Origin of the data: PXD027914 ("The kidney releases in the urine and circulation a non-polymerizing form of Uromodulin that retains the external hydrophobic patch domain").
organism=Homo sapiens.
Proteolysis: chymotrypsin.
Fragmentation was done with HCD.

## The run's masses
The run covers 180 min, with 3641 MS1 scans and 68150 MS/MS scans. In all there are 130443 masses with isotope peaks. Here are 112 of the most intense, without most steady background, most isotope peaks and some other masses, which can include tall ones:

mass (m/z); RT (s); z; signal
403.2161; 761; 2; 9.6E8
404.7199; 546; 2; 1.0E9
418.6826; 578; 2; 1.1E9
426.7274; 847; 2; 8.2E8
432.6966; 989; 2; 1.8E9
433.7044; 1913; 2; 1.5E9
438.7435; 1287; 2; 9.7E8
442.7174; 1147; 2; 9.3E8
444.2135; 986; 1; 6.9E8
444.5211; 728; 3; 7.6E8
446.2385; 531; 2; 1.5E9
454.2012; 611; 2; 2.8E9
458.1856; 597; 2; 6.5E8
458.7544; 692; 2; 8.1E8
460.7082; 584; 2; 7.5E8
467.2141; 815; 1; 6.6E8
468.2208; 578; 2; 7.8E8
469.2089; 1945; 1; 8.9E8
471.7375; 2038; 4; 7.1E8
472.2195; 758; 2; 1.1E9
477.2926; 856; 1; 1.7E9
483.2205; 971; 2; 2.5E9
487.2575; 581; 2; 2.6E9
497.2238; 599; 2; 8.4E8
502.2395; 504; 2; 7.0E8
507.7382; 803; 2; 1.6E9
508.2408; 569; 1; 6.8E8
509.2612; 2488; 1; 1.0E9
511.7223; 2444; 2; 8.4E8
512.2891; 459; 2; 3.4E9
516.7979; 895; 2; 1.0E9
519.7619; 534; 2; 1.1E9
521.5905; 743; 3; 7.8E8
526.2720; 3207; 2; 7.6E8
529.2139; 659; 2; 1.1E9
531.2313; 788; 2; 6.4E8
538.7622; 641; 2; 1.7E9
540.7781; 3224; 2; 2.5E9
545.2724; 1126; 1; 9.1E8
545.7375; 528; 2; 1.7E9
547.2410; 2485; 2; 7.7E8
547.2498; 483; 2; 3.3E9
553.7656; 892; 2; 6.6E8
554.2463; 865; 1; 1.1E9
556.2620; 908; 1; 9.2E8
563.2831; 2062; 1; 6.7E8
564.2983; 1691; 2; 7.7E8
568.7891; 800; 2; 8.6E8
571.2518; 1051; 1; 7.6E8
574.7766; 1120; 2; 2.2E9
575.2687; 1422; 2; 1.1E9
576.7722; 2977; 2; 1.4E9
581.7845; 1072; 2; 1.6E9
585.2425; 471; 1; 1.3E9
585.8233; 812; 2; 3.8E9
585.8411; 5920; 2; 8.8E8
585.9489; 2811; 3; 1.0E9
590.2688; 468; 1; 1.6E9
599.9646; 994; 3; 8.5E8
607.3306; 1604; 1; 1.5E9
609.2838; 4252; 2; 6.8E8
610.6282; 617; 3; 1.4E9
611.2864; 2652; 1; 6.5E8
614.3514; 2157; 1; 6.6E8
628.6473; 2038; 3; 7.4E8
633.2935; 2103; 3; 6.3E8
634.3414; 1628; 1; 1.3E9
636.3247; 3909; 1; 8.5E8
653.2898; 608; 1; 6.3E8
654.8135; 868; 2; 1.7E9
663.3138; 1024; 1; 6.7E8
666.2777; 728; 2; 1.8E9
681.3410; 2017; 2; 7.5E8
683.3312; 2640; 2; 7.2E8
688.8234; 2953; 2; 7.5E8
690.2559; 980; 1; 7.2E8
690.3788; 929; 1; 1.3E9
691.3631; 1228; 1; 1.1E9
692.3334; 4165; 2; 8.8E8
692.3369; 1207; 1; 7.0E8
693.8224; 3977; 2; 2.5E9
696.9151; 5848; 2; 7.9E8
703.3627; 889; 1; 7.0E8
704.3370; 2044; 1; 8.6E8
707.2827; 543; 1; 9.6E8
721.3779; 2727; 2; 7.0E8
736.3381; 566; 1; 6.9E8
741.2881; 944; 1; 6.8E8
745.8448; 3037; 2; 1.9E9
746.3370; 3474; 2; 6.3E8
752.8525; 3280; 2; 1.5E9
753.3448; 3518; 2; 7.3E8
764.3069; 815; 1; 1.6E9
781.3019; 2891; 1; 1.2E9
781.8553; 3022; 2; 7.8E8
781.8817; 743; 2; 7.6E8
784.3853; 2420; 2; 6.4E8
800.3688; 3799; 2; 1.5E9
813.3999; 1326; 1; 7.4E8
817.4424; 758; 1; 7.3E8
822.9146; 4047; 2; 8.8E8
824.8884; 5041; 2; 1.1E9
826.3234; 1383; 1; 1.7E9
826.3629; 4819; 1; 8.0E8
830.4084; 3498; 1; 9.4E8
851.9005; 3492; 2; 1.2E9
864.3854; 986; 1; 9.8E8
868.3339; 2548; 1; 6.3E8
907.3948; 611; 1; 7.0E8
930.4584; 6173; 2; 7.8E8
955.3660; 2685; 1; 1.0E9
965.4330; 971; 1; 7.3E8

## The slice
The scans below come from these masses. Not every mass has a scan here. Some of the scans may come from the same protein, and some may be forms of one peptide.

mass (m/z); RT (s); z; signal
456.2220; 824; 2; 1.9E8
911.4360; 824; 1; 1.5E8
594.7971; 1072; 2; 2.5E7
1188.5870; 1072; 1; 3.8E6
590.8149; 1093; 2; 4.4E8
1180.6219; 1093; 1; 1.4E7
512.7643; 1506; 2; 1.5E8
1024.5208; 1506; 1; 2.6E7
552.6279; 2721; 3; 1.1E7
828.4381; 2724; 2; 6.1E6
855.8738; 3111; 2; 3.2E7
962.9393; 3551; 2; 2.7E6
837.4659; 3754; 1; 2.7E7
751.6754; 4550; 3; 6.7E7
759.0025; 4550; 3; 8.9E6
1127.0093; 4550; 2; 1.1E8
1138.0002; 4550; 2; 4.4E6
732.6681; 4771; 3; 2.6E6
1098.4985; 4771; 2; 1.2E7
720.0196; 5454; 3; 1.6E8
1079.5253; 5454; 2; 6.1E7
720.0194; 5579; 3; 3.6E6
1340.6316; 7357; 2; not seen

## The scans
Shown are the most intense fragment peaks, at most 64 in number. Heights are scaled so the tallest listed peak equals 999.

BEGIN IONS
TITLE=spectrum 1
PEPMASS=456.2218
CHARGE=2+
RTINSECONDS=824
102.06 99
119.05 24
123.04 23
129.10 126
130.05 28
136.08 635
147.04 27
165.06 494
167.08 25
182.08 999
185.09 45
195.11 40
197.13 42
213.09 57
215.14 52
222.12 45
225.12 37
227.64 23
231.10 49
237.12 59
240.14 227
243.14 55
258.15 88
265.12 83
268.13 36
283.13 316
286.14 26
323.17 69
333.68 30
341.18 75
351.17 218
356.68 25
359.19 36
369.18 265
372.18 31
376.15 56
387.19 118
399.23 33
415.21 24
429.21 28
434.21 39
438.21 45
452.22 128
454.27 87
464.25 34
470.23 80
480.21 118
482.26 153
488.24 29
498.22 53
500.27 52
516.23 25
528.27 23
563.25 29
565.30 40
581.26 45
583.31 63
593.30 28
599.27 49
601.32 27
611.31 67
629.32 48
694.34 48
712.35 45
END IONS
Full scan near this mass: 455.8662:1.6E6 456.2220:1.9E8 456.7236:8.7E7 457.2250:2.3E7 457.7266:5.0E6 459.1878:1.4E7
Proposed peptide: EKEIETY
Certainty: 99%
Marked peaks:
102.06: a1
136.08: Imm-Y
182.08: y1
213.09: ET-H2O internal
215.14: EI-CO internal
225.12: EI-H2O internal
231.10: ET internal
240.14: b2-H2O
243.14: EI internal
258.15: b2
265.12: y2-H2O
283.13: y2
356.68: b6-H2O++
359.19: a3
369.18: b3-H2O
372.18: EIE internal
387.19: b3
482.26: b4-H2O
500.27: b4
601.32: a5
611.31: b5-H2O
629.32: b5
712.35: b6-H2O

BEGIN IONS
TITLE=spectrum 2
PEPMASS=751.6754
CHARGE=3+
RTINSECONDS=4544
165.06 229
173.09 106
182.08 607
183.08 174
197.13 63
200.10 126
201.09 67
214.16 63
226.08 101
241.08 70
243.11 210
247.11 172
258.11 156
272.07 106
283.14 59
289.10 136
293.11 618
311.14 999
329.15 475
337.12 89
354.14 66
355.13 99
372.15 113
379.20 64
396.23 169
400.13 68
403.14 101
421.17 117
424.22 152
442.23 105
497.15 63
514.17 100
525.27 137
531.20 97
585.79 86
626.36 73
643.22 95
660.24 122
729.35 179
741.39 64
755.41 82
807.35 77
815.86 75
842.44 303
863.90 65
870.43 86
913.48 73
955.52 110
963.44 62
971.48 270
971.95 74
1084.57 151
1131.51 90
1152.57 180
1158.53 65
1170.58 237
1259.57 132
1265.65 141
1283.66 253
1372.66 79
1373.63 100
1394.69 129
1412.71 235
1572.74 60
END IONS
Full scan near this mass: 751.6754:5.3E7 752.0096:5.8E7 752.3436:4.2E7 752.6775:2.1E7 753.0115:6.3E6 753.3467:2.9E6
Proposed peptide: EAQITDVRQEIEC[+57.0215]QNQEY
Certainty: 99%
Marked peaks:
173.09: a2
182.08: y1
183.08: b2-H2O
200.10: AQ internal
201.09: b2
243.11: QN internal
258.11: QE internal
289.10: C[+57.0215]Q internal
293.11: y2-H2O
311.14: b3-H2O
329.15: b3
354.14: NQE-H2O internal
372.15: NQE internal
403.14: C[+57.0215]QN internal
421.17: y3-H2O
424.22: b4-H2O
442.23: b4
525.27: b5-H2O
531.20: C[+57.0215]QNQ internal
585.79: b10++
913.48: b8
963.44: b16-NH3++
971.95: b16++
1152.57: b10-H2O
1170.58: b10
1265.65: b11-H2O
1283.66: b11
1394.69: b12-H2O
1412.71: b12
1572.74: b13

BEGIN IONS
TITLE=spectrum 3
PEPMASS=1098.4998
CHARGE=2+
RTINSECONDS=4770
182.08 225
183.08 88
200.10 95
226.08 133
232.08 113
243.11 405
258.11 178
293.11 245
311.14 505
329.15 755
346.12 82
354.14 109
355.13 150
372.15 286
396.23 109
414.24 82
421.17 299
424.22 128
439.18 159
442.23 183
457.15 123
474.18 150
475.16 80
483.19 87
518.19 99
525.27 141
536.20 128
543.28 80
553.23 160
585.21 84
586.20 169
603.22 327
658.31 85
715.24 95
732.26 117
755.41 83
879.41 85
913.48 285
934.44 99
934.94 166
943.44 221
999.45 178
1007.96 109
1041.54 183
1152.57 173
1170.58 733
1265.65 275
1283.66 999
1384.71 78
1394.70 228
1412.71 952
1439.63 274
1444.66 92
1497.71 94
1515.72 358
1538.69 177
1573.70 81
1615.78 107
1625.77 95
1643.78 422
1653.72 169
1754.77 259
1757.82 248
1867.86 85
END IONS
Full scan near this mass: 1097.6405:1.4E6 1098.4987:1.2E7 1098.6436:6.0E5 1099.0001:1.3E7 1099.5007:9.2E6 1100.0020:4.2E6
Against scan 2, this peptide measures about 57.02 Da lighter. Shared peaks include that scan's b3, b4, b8, b10, b11, b12 and y1. Shifted by that mass, divided by the ion's charge: that scan's b13 to 1515.72, b16++ to 943.44.
Proposed peptide: EAQITDVRQEIECQNQEY
Certainty: 99%
Marked peaks:
182.08: y1
183.08: b2-H2O
200.10: AQ internal
232.08: CQ internal
243.11: QN internal
258.11: QE internal
293.11: y2-H2O
311.14: b3-H2O
329.15: b3
346.12: CQN internal
354.14: NQE-H2O internal
372.15: NQE internal
414.24: a4
421.17: y3-H2O
424.22: b4-H2O
439.18: y3
442.23: b4
474.18: CQNQ internal
475.16: ECQN internal
525.27: b5-H2O
536.20: y4-NH3
543.28: b5
553.23: y4
658.31: b6
879.41: b15++
913.48: b8
934.44: y15++
934.94: b16-NH3++
943.44: b16++
999.45: b17-NH3++
1007.96: b17++
1041.54: b9
1152.57: b10-H2O
1170.58: b10
1265.65: b11-H2O
1283.66: b11
1384.71: a12
1394.70: b12-H2O
1412.71: b12
1439.63: y11
1497.71: b13-H2O
1515.72: b13
1538.69: y12
1615.78: a14
1625.77: b14-H2O
1643.78: b14
1653.72: y13
1754.77: y14
1757.82: b15
1867.86: y15

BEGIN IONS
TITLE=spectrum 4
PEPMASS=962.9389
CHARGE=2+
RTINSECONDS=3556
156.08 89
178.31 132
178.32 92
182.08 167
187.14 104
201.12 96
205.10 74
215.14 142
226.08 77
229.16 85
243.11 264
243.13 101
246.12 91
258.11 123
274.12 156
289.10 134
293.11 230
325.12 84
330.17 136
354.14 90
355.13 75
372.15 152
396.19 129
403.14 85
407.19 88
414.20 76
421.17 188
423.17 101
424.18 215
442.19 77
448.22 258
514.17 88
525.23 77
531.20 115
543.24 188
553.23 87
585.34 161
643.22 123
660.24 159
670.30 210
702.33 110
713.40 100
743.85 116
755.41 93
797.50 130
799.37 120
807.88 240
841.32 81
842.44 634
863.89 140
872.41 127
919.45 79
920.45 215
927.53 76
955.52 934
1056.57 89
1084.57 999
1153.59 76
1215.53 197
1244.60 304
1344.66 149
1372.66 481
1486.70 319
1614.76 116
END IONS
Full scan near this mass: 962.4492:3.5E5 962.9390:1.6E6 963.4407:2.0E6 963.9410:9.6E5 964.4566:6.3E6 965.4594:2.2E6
Relative to scan 3, the neutral mass is about 271.12 Da lighter. Recurring here: that scan's y1 and y4. Shifted by that mass, divided by the ion's charge: that scan's b13 to 1244.60 (b10 here), b14 to 1372.66 (b11 here), b15 to 1486.70 (b12 here), b15++ to 743.85 (b12++ here), b16++ to 807.88 (b13++ here).
Proposed peptide: ITDVRQEIEC[+57.0215]QNQEY
Certainty: 99%
Marked peaks:
182.08: y1
187.14: a2
215.14: b2
243.11: QN internal
243.13: EI internal
258.11: QE internal
289.10: C[+57.0215]Q internal
293.11: y2-H2O
330.17: b3
354.14: NQE-H2O internal
372.15: NQE internal
403.14: C[+57.0215]QN internal
421.17: y3-H2O
531.20: C[+57.0215]QNQ internal
553.23: y4
585.34: b5
713.40: b6
743.85: b12++
799.37: b13-NH3++
807.88: b13++
841.32: y6
842.44: b7
863.89: b14-NH3++
872.41: b14++
927.53: a8
955.52: b8
1056.57: a9
1084.57: b9
1244.60: b10
1344.66: a11
1372.66: b11
1486.70: b12
1614.76: b13

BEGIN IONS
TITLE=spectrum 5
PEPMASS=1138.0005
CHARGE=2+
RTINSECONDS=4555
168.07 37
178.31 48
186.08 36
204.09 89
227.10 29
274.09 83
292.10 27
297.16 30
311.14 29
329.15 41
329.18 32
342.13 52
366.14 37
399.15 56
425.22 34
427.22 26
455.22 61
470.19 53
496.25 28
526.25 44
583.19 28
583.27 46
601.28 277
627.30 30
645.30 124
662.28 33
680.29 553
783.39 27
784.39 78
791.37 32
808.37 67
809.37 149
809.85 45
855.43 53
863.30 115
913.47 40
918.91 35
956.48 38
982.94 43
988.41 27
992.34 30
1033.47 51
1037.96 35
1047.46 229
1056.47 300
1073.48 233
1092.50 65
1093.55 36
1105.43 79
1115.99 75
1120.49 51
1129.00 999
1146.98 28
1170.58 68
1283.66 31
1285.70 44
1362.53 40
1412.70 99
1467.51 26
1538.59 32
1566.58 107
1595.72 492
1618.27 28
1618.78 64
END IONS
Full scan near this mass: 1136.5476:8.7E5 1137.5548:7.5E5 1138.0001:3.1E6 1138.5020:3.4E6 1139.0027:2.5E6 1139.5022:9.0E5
Proposed peptide: not identified

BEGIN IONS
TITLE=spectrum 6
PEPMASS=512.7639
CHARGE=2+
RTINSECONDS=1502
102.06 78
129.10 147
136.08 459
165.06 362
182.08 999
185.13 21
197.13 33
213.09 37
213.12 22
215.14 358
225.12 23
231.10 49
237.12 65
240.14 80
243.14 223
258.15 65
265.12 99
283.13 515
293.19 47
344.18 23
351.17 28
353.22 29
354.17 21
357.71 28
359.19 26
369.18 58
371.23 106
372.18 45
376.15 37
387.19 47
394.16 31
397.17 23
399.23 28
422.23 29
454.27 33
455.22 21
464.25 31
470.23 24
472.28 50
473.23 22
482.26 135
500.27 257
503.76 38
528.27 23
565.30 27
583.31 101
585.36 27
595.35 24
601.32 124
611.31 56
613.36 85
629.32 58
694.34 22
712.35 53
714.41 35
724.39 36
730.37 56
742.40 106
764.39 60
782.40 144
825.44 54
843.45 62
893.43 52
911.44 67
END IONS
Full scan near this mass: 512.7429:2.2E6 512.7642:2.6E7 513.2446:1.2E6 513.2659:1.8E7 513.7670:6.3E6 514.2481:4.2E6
Compared with scan 1, the neutral mass is about 113.08 Da heavier. The peaks in common include that scan's y1 and y2. Moved by the same mass: that scan's b2 to 371.23 (b3 here), b3 to 500.27 (b4 here), b4 to 613.36 (b5 here), b5 to 742.40 (b6 here).
Proposed peptide: LEKEIETY
Certainty: 99%
Marked peaks:
102.06: Imm-E
136.08: Imm-Y
182.08: y1
213.09: ET-H2O internal
215.14: a2
225.12: b2-H2O
231.10: ET internal
240.14: EK-H2O internal
243.14: b2
258.15: EK internal
265.12: y2-H2O
283.13: y2
344.18: IET internal
353.22: b3-H2O
354.17: EIE-H2O internal
369.18: EKE-H2O internal
371.23: b3
372.18: EIE internal
387.19: EKE internal
394.16: y3-H2O
422.23: b7++
472.28: a4
473.23: EIET internal
482.26: b4-H2O
500.27: b4
503.76: parent-H2O++
585.36: a5
595.35: b5-H2O
613.36: b5
714.41: a6
724.39: b6-H2O
742.40: b6
764.39: y6-H2O
782.40: y6
825.44: b7-H2O
843.45: b7
893.43: y7-H2O
911.44: y7

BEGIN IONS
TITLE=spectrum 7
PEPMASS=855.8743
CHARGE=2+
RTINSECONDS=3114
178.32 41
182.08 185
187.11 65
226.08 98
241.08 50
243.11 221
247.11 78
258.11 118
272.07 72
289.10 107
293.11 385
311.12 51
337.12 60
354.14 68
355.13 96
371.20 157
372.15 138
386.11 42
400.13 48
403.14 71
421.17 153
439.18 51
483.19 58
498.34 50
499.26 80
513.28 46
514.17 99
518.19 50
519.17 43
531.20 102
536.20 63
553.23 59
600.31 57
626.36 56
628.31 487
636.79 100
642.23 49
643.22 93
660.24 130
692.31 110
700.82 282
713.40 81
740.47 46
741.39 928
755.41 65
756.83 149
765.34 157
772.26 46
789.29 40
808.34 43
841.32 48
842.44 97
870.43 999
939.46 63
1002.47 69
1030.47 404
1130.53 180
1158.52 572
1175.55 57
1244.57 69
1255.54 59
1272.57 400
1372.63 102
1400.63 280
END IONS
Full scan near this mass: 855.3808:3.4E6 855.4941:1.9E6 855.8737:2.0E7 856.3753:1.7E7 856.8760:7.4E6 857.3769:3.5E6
Compared with scan 4, the neutral mass is about 214.13 Da lighter. Recurring here: that scan's y1, y4 and y6. Moved by the same mass: scan 4's b5 to 371.20 (b3 here), b6 to 499.26 (b4 here), b7 to 628.31 (b5 here), b8 to 741.39 (b6 here), b9 to 870.43 (b7 here).
Proposed peptide: DVRQEIEC[+57.0215]QNQEY
Certainty: 99%
Marked peaks:
182.08: y1
187.11: a2
243.11: QN internal
258.11: QE internal
289.10: C[+57.0215]Q internal
293.11: y2-H2O
311.12: y2
354.14: NQE-H2O internal
371.20: b3
372.15: NQE internal
403.14: C[+57.0215]QN internal
421.17: y3-H2O
439.18: y3
499.26: b4
513.28: VRQE internal
531.20: C[+57.0215]QNQ internal
536.20: y4-NH3
553.23: y4
600.31: a5
628.31: b5
636.79: b10++
692.31: b11-NH3++
700.82: b11++
713.40: a6
741.39: b6
756.83: b12-NH3++
765.34: b12++
841.32: y6
842.44: a7
870.43: b7
1002.47: a8
1030.47: b8
1130.53: a9
1158.52: b9
1244.57: a10
1255.54: b10-NH3
1272.57: b10
1372.63: a11
1400.63: b11

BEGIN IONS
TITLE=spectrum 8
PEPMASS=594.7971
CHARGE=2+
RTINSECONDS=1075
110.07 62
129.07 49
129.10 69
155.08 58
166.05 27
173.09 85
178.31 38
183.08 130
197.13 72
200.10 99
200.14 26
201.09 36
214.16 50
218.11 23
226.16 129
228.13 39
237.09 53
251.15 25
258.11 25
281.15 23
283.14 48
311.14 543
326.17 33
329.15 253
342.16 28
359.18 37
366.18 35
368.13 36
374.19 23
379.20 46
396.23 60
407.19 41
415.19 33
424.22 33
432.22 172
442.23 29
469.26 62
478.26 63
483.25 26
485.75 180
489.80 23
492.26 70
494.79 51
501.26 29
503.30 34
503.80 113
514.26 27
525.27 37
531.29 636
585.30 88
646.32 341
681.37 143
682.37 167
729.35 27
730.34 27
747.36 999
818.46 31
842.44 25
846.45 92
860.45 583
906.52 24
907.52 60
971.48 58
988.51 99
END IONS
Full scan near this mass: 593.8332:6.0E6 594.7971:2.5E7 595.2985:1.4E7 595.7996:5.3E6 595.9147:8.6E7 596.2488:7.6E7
Relative to scan 3, the neutral mass is about 1007.41 Da lighter. The peaks in common include scan 3's b3 and b4. Moved by the same mass: that scan's y11 to 432.22 (y3 here), y12 to 531.29 (y4 here), y13 to 646.32 (y5 here), y14 to 747.36 (y6 here), y15 to 860.45 (y7 here).
Proposed peptide: EAQITDVRQE
Certainty: 99%
Marked peaks:
173.09: a2
183.08: b2-H2O
200.10: AQ internal
201.09: b2
258.11: y2-H2O
311.14: b3-H2O
329.15: b3
374.19: y6++
415.19: y3-NH3
424.22: b4-H2O
432.22: y3
442.23: b4
485.75: y8-H2O++
514.26: y4-NH3
525.27: b5-H2O
531.29: y4
646.32: y5
729.35: y6-H2O
730.34: y6-NH3
747.36: y6
842.44: y7-H2O
860.45: y7
971.48: y8-NH3
988.51: y8

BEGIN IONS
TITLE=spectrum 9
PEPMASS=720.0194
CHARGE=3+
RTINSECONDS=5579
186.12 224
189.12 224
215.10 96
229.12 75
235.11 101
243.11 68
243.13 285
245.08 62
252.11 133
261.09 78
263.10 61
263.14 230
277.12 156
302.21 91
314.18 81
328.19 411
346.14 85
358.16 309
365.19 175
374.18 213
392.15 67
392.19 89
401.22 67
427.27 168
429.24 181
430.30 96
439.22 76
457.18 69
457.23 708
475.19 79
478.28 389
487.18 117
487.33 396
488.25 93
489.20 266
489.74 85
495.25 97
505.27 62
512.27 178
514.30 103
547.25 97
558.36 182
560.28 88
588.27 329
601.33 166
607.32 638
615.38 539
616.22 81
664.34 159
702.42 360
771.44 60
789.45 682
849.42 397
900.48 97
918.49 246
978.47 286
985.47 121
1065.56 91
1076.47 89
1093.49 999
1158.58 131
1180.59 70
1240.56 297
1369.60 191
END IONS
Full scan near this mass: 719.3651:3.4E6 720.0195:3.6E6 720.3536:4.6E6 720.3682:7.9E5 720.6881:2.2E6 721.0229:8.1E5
Proposed peptide: HNLLEGGQEDFESSGAGKIGL
Certainty: 99%
Marked peaks:
186.12: GK internal
189.12: y2
235.11: DF-CO internal
243.11: GGQ internal
243.13: LE internal
245.08: ED internal
252.11: b2
263.10: DF internal
277.12: FE internal
302.21: y3
314.18: GAGK internal
365.19: b3
392.15: EDF internal
430.30: y4
478.28: b4
487.33: y5
489.74: b9++
547.25: b10++
558.36: y6
607.32: b5
615.38: y7
664.34: b6
702.42: y8
771.44: y9-H2O
789.45: y9
849.42: b8
900.48: y10-H2O
918.49: y10
978.47: b9
985.47: b19++
1065.56: y11
1076.47: b10-NH3
1093.49: b10
1180.59: y12
1240.56: b11
1369.60: b12

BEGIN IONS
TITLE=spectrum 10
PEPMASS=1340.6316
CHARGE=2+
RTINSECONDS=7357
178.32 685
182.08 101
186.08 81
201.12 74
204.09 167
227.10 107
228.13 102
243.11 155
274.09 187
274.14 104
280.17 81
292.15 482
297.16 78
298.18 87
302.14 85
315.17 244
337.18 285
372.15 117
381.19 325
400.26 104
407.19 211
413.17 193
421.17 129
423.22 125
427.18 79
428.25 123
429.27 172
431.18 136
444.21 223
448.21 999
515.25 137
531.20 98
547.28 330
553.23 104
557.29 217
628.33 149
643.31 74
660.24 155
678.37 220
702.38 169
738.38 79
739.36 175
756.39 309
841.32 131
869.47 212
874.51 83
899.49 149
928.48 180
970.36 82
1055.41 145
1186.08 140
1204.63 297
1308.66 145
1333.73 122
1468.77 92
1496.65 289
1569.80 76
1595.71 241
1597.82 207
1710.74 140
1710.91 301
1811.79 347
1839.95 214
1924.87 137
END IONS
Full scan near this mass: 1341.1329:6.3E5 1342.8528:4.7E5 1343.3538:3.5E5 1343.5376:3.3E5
Compared with scan 2, the neutral mass is about 427.24 Da heavier. Shared peaks include that scan's y1. Moved by the same mass: scan 2's b2 to 628.33 (b6 here), b3 to 756.39 (b7 here), b4 to 869.47 (b8 here), b10 to 1597.82 (b14 here), b11 to 1710.91 (b15 here).
Proposed peptide: ISNLEAQITDVRQEIEC[+57.0215]QNQEY
Certainty: 99%
Marked peaks:
182.08: y1
201.12: b2
297.16: b3-H2O
315.17: b3
372.15: NQE internal
400.26: a4
421.17: y3-H2O
428.25: b4
444.21: SNLE internal
531.20: C[+57.0215]QNQ internal
553.23: y4
557.29: b5
628.33: b6
738.38: b7-H2O
739.36: b7-NH3
756.39: b7
841.32: y6
869.47: b8
970.36: y7
1468.77: b13
1496.65: y11
1595.71: y12
1597.82: b14
1710.74: y13
1710.91: b15
1811.79: y14
1839.95: b16
1924.87: y15

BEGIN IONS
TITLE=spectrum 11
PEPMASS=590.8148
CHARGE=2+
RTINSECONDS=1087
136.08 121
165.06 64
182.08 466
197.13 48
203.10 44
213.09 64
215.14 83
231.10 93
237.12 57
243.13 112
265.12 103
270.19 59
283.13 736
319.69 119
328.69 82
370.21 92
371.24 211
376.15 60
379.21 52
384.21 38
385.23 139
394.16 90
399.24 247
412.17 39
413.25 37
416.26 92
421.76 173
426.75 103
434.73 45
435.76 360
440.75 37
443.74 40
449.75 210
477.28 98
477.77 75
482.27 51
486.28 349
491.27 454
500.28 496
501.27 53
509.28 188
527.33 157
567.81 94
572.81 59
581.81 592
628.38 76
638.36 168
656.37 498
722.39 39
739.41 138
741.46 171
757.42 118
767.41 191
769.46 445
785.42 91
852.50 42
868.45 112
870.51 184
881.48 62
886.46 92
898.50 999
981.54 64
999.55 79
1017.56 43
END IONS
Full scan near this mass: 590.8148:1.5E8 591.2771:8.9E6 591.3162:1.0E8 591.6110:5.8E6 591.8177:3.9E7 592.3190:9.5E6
Compared with scan 6, the neutral mass is about 156.10 Da heavier. Shared peaks include scan 6's y1 and y2. Moved by the same mass: scan 6's b2 to 399.24 (b3 here), b3 to 527.33 (b4 here), b4 to 656.37 (b5 here), b5 to 769.46 (b6 here), b6 to 898.50 (b7 here).
Proposed peptide: RLEKEIETY
Certainty: 99%
Marked peaks:
136.08: Imm-Y
182.08: y1
203.10: ET-CO internal
213.09: ET-H2O internal
215.14: LE-CO internal
231.10: ET internal
243.13: LE internal
265.12: y2-H2O
270.19: b2
283.13: y2
319.69: b5-H2O++
328.69: b5++
385.23: b6++
394.16: y3-H2O
399.24: b3
412.17: y3
440.75: b7-H2O++
449.75: b7++
491.27: b8-H2O++
500.28: b8++
527.33: b4
581.81: parent-H2O++
628.38: a5
638.36: b5-H2O
656.37: b5
741.46: a6
769.46: b6
870.51: a7
881.48: b7-NH3
898.50: b7
981.54: b8-H2O
999.55: b8

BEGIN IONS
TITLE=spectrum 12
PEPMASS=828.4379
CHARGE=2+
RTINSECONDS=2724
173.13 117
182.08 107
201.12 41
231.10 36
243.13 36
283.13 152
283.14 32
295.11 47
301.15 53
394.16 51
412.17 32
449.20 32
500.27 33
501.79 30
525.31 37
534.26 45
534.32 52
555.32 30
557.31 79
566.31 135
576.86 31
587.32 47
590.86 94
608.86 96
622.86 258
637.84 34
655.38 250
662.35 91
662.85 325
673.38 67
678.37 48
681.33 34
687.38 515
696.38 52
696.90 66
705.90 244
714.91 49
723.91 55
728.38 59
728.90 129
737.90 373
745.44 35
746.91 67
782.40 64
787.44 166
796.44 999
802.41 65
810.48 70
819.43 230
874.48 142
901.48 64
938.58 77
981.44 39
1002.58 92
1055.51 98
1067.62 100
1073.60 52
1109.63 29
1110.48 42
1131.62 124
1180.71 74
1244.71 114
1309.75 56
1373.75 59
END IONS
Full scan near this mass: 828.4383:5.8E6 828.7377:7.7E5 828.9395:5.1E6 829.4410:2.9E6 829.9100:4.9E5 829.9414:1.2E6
Relative to scan 11, this peptide measures about 475.25 Da heavier. Recurring here: that scan's y1, y2 and y3. Shifted by that mass, divided by the ion's charge: scan 11's b2 to 745.44 (b6 here), b3 to 874.48 (b7 here), b4 to 1002.58 (b8 here), b5 to 1131.62 (b9 here), b5++ to 566.31 (b9++ here).
Proposed peptide: SIKM[+15.9949]RLEKEIETY
Certainty: 99%
Marked peaks:
173.13: a2
182.08: y1
201.12: b2
231.10: ET internal
243.13: LE internal
283.13: y2
394.16: y3-H2O
412.17: y3
500.27: LEKE internal
501.79: b8++
557.31: b9-H2O++
566.31: b9++
622.86: b10++
678.37: b11-H2O++
687.38: b11++
696.38: y11-CH4SO++
728.38: y11++
728.90: b12-H2O++
737.90: b12++
745.44: b6
782.40: y6
796.44: parent-CH4SO++
810.48: b7-CH4SO
819.43: parent-H2O++
874.48: b7
938.58: b8-CH4SO
1002.58: b8
1067.62: b9-CH4SO
1131.62: b9
1180.71: b10-CH4SO
1244.71: b10
1309.75: b11-CH4SO
1373.75: b11

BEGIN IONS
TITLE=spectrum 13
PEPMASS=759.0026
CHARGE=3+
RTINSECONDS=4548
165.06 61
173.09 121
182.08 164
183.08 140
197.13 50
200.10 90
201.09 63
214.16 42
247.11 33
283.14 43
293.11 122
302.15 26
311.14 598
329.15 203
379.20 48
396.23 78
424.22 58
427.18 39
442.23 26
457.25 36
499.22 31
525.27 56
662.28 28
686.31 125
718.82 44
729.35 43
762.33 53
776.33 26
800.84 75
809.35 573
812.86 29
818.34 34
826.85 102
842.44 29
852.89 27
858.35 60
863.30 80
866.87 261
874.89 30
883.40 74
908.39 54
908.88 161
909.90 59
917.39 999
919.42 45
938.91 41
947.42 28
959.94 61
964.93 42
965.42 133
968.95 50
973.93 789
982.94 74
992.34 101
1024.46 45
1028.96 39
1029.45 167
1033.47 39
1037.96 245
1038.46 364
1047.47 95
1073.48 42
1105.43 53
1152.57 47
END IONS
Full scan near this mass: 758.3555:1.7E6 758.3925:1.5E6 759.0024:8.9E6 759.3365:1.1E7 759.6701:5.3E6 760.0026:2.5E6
Against scan 2, this peptide measures about 21.98 Da heavier. Recurring here: that scan's b2, b3, b4 and y1.
Proposed peptide: EAQITDVRQEIEC[+57.0215]QNQEY and a sodium ion in place of a proton (+21.982 Da), position not fixed by the fragments
Certainty: 90%
Marked peaks:
173.09: a2
182.08: y1
183.08: b2-H2O
200.10: AQ internal
201.09: b2
311.14: b3-H2O
329.15: b3
424.22: b4-H2O
442.23: b4
525.27: b5-H2O
800.84: y12-NH3++
809.35: y12++
858.35: y13-NH3++
863.30: y6
866.87: y13++
908.39: y14-H2O++
908.88: y14-NH3++
917.39: y14++
964.93: y15-H2O++
965.42: y15-NH3++
973.93: y15++
992.34: y7
1028.96: y16-H2O++
1029.45: y16-NH3++
1037.96: y16++
1038.46: b17-H2O++
1047.47: b17++
1073.48: y17++
1105.43: y8
1152.57: b10-H2O

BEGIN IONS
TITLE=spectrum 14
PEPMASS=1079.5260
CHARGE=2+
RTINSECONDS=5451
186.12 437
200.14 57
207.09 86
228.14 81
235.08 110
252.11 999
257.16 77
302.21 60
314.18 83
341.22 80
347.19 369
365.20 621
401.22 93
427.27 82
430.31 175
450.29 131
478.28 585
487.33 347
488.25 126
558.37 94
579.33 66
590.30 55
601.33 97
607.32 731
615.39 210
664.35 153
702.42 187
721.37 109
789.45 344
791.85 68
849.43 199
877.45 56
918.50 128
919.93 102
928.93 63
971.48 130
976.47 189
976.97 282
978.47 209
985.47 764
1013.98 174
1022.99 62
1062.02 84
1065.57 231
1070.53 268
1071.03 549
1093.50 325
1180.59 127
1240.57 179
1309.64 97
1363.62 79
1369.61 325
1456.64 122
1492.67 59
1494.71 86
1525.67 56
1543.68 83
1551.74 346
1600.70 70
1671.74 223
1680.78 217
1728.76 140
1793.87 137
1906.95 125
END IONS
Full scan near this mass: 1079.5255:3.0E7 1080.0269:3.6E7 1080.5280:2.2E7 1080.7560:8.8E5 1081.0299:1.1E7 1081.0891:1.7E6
Same neutral mass as scan 9, at another charge, but 2 min earlier. The peaks in common include that scan's y5, y6, y7, y8, y9, y10, y11 and y12.
Proposed peptide: HNLLEGGQEDFESSGAGKIGL
Certainty: 99%
Marked peaks:
186.12: GK internal
200.14: NL-CO internal
228.14: NL internal
235.08: b2-NH3
252.11: b2
257.16: AGK internal
302.21: y3
314.18: GAGK internal
341.22: NLL internal
347.19: b3-H2O
365.20: b3
430.31: y4
450.29: a4
478.28: b4
487.33: y5
558.37: y6
579.33: a5
590.30: b5-NH3
607.32: b5
615.39: y7
664.35: b6
702.42: y8
721.37: b7
789.45: y9
791.85: b15-H2O++
849.43: b8
918.50: y10
919.93: b18-H2O++
928.93: b18++
976.47: b19-H2O++
976.97: b19-NH3++
978.47: b9
985.47: b19++
1013.98: b20++
1065.57: y11
1070.53: parent-H2O++
1071.03: parent-NH3++
1093.50: b10
1180.59: y12
1240.57: b11
1309.64: y13
1369.61: b12
1456.64: b13
1494.71: y15
1525.67: b14-H2O
1543.68: b14
1551.74: y16
1600.70: b15
1671.74: b16
1680.78: y17
1728.76: b17
1793.87: y18
1906.95: y19

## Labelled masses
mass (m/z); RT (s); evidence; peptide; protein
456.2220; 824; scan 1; EKEIETY; KRT9 (or a close relative), a contaminant
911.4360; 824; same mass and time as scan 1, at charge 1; EKEIETY; KRT9 (or a close relative), a contaminant
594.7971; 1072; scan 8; EAQITDVRQE; KRT9 (or a close relative), a contaminant
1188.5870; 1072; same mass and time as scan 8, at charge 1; EAQITDVRQE; KRT9 (or a close relative), a contaminant
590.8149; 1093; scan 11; RLEKEIETY; KRT9 (or a close relative), a contaminant
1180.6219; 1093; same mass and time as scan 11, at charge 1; RLEKEIETY; KRT9 (or a close relative), a contaminant
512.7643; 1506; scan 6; LEKEIETY; KRT9 (or a close relative), a contaminant
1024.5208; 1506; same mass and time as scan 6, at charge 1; LEKEIETY; KRT9 (or a close relative), a contaminant
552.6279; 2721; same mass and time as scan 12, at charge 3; SIKM[+15.9949]RLEKEIETY; KRT9 (or a close relative), a contaminant
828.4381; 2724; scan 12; SIKM[+15.9949]RLEKEIETY; KRT9 (or a close relative), a contaminant
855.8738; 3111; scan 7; DVRQEIEC[+57.0215]QNQEY; KRT9 (or a close relative), a contaminant
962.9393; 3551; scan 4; ITDVRQEIEC[+57.0215]QNQEY; KRT9 (or a close relative), a contaminant
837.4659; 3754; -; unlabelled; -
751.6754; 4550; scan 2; EAQITDVRQEIEC[+57.0215]QNQEY; KRT9 (or a close relative), a contaminant
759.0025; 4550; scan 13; EAQITDVRQEIEC[+57.0215]QNQEY and a sodium ion in place of a proton (+21.982 Da), position not fixed by the fragments; KRT9 (or a close relative), a contaminant
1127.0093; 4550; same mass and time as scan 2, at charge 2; EAQITDVRQEIEC[+57.0215]QNQEY; KRT9 (or a close relative), a contaminant
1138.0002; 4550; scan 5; unlabelled; -
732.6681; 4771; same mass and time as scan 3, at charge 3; EAQITDVRQEIECQNQEY; KRT9 (or a close relative), a contaminant
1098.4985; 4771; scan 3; EAQITDVRQEIECQNQEY; KRT9 (or a close relative), a contaminant
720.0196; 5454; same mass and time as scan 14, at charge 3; HNLLEGGQEDFESSGAGKIGL; KRT9 (or a close relative), a contaminant
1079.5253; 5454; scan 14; HNLLEGGQEDFESSGAGKIGL; KRT9 (or a close relative), a contaminant
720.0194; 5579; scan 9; HNLLEGGQEDFESSGAGKIGL; KRT9 (or a close relative), a contaminant
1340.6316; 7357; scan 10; ISNLEAQITDVRQEIEC[+57.0215]QNQEY; KRT9 (or a close relative), a contaminant

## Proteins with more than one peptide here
- Scans 1, 2, 3, 4, 6, 7, 8, 9, 10, 11, 12, 13 and 14: 10 peptides of Keratin, type I cytoskeletal 9 (KRT9, P35527), a common contaminant. These scans cover residues 416-437 and 442-475 of its 623 residues. 2 of the peptides could also come from a close relative.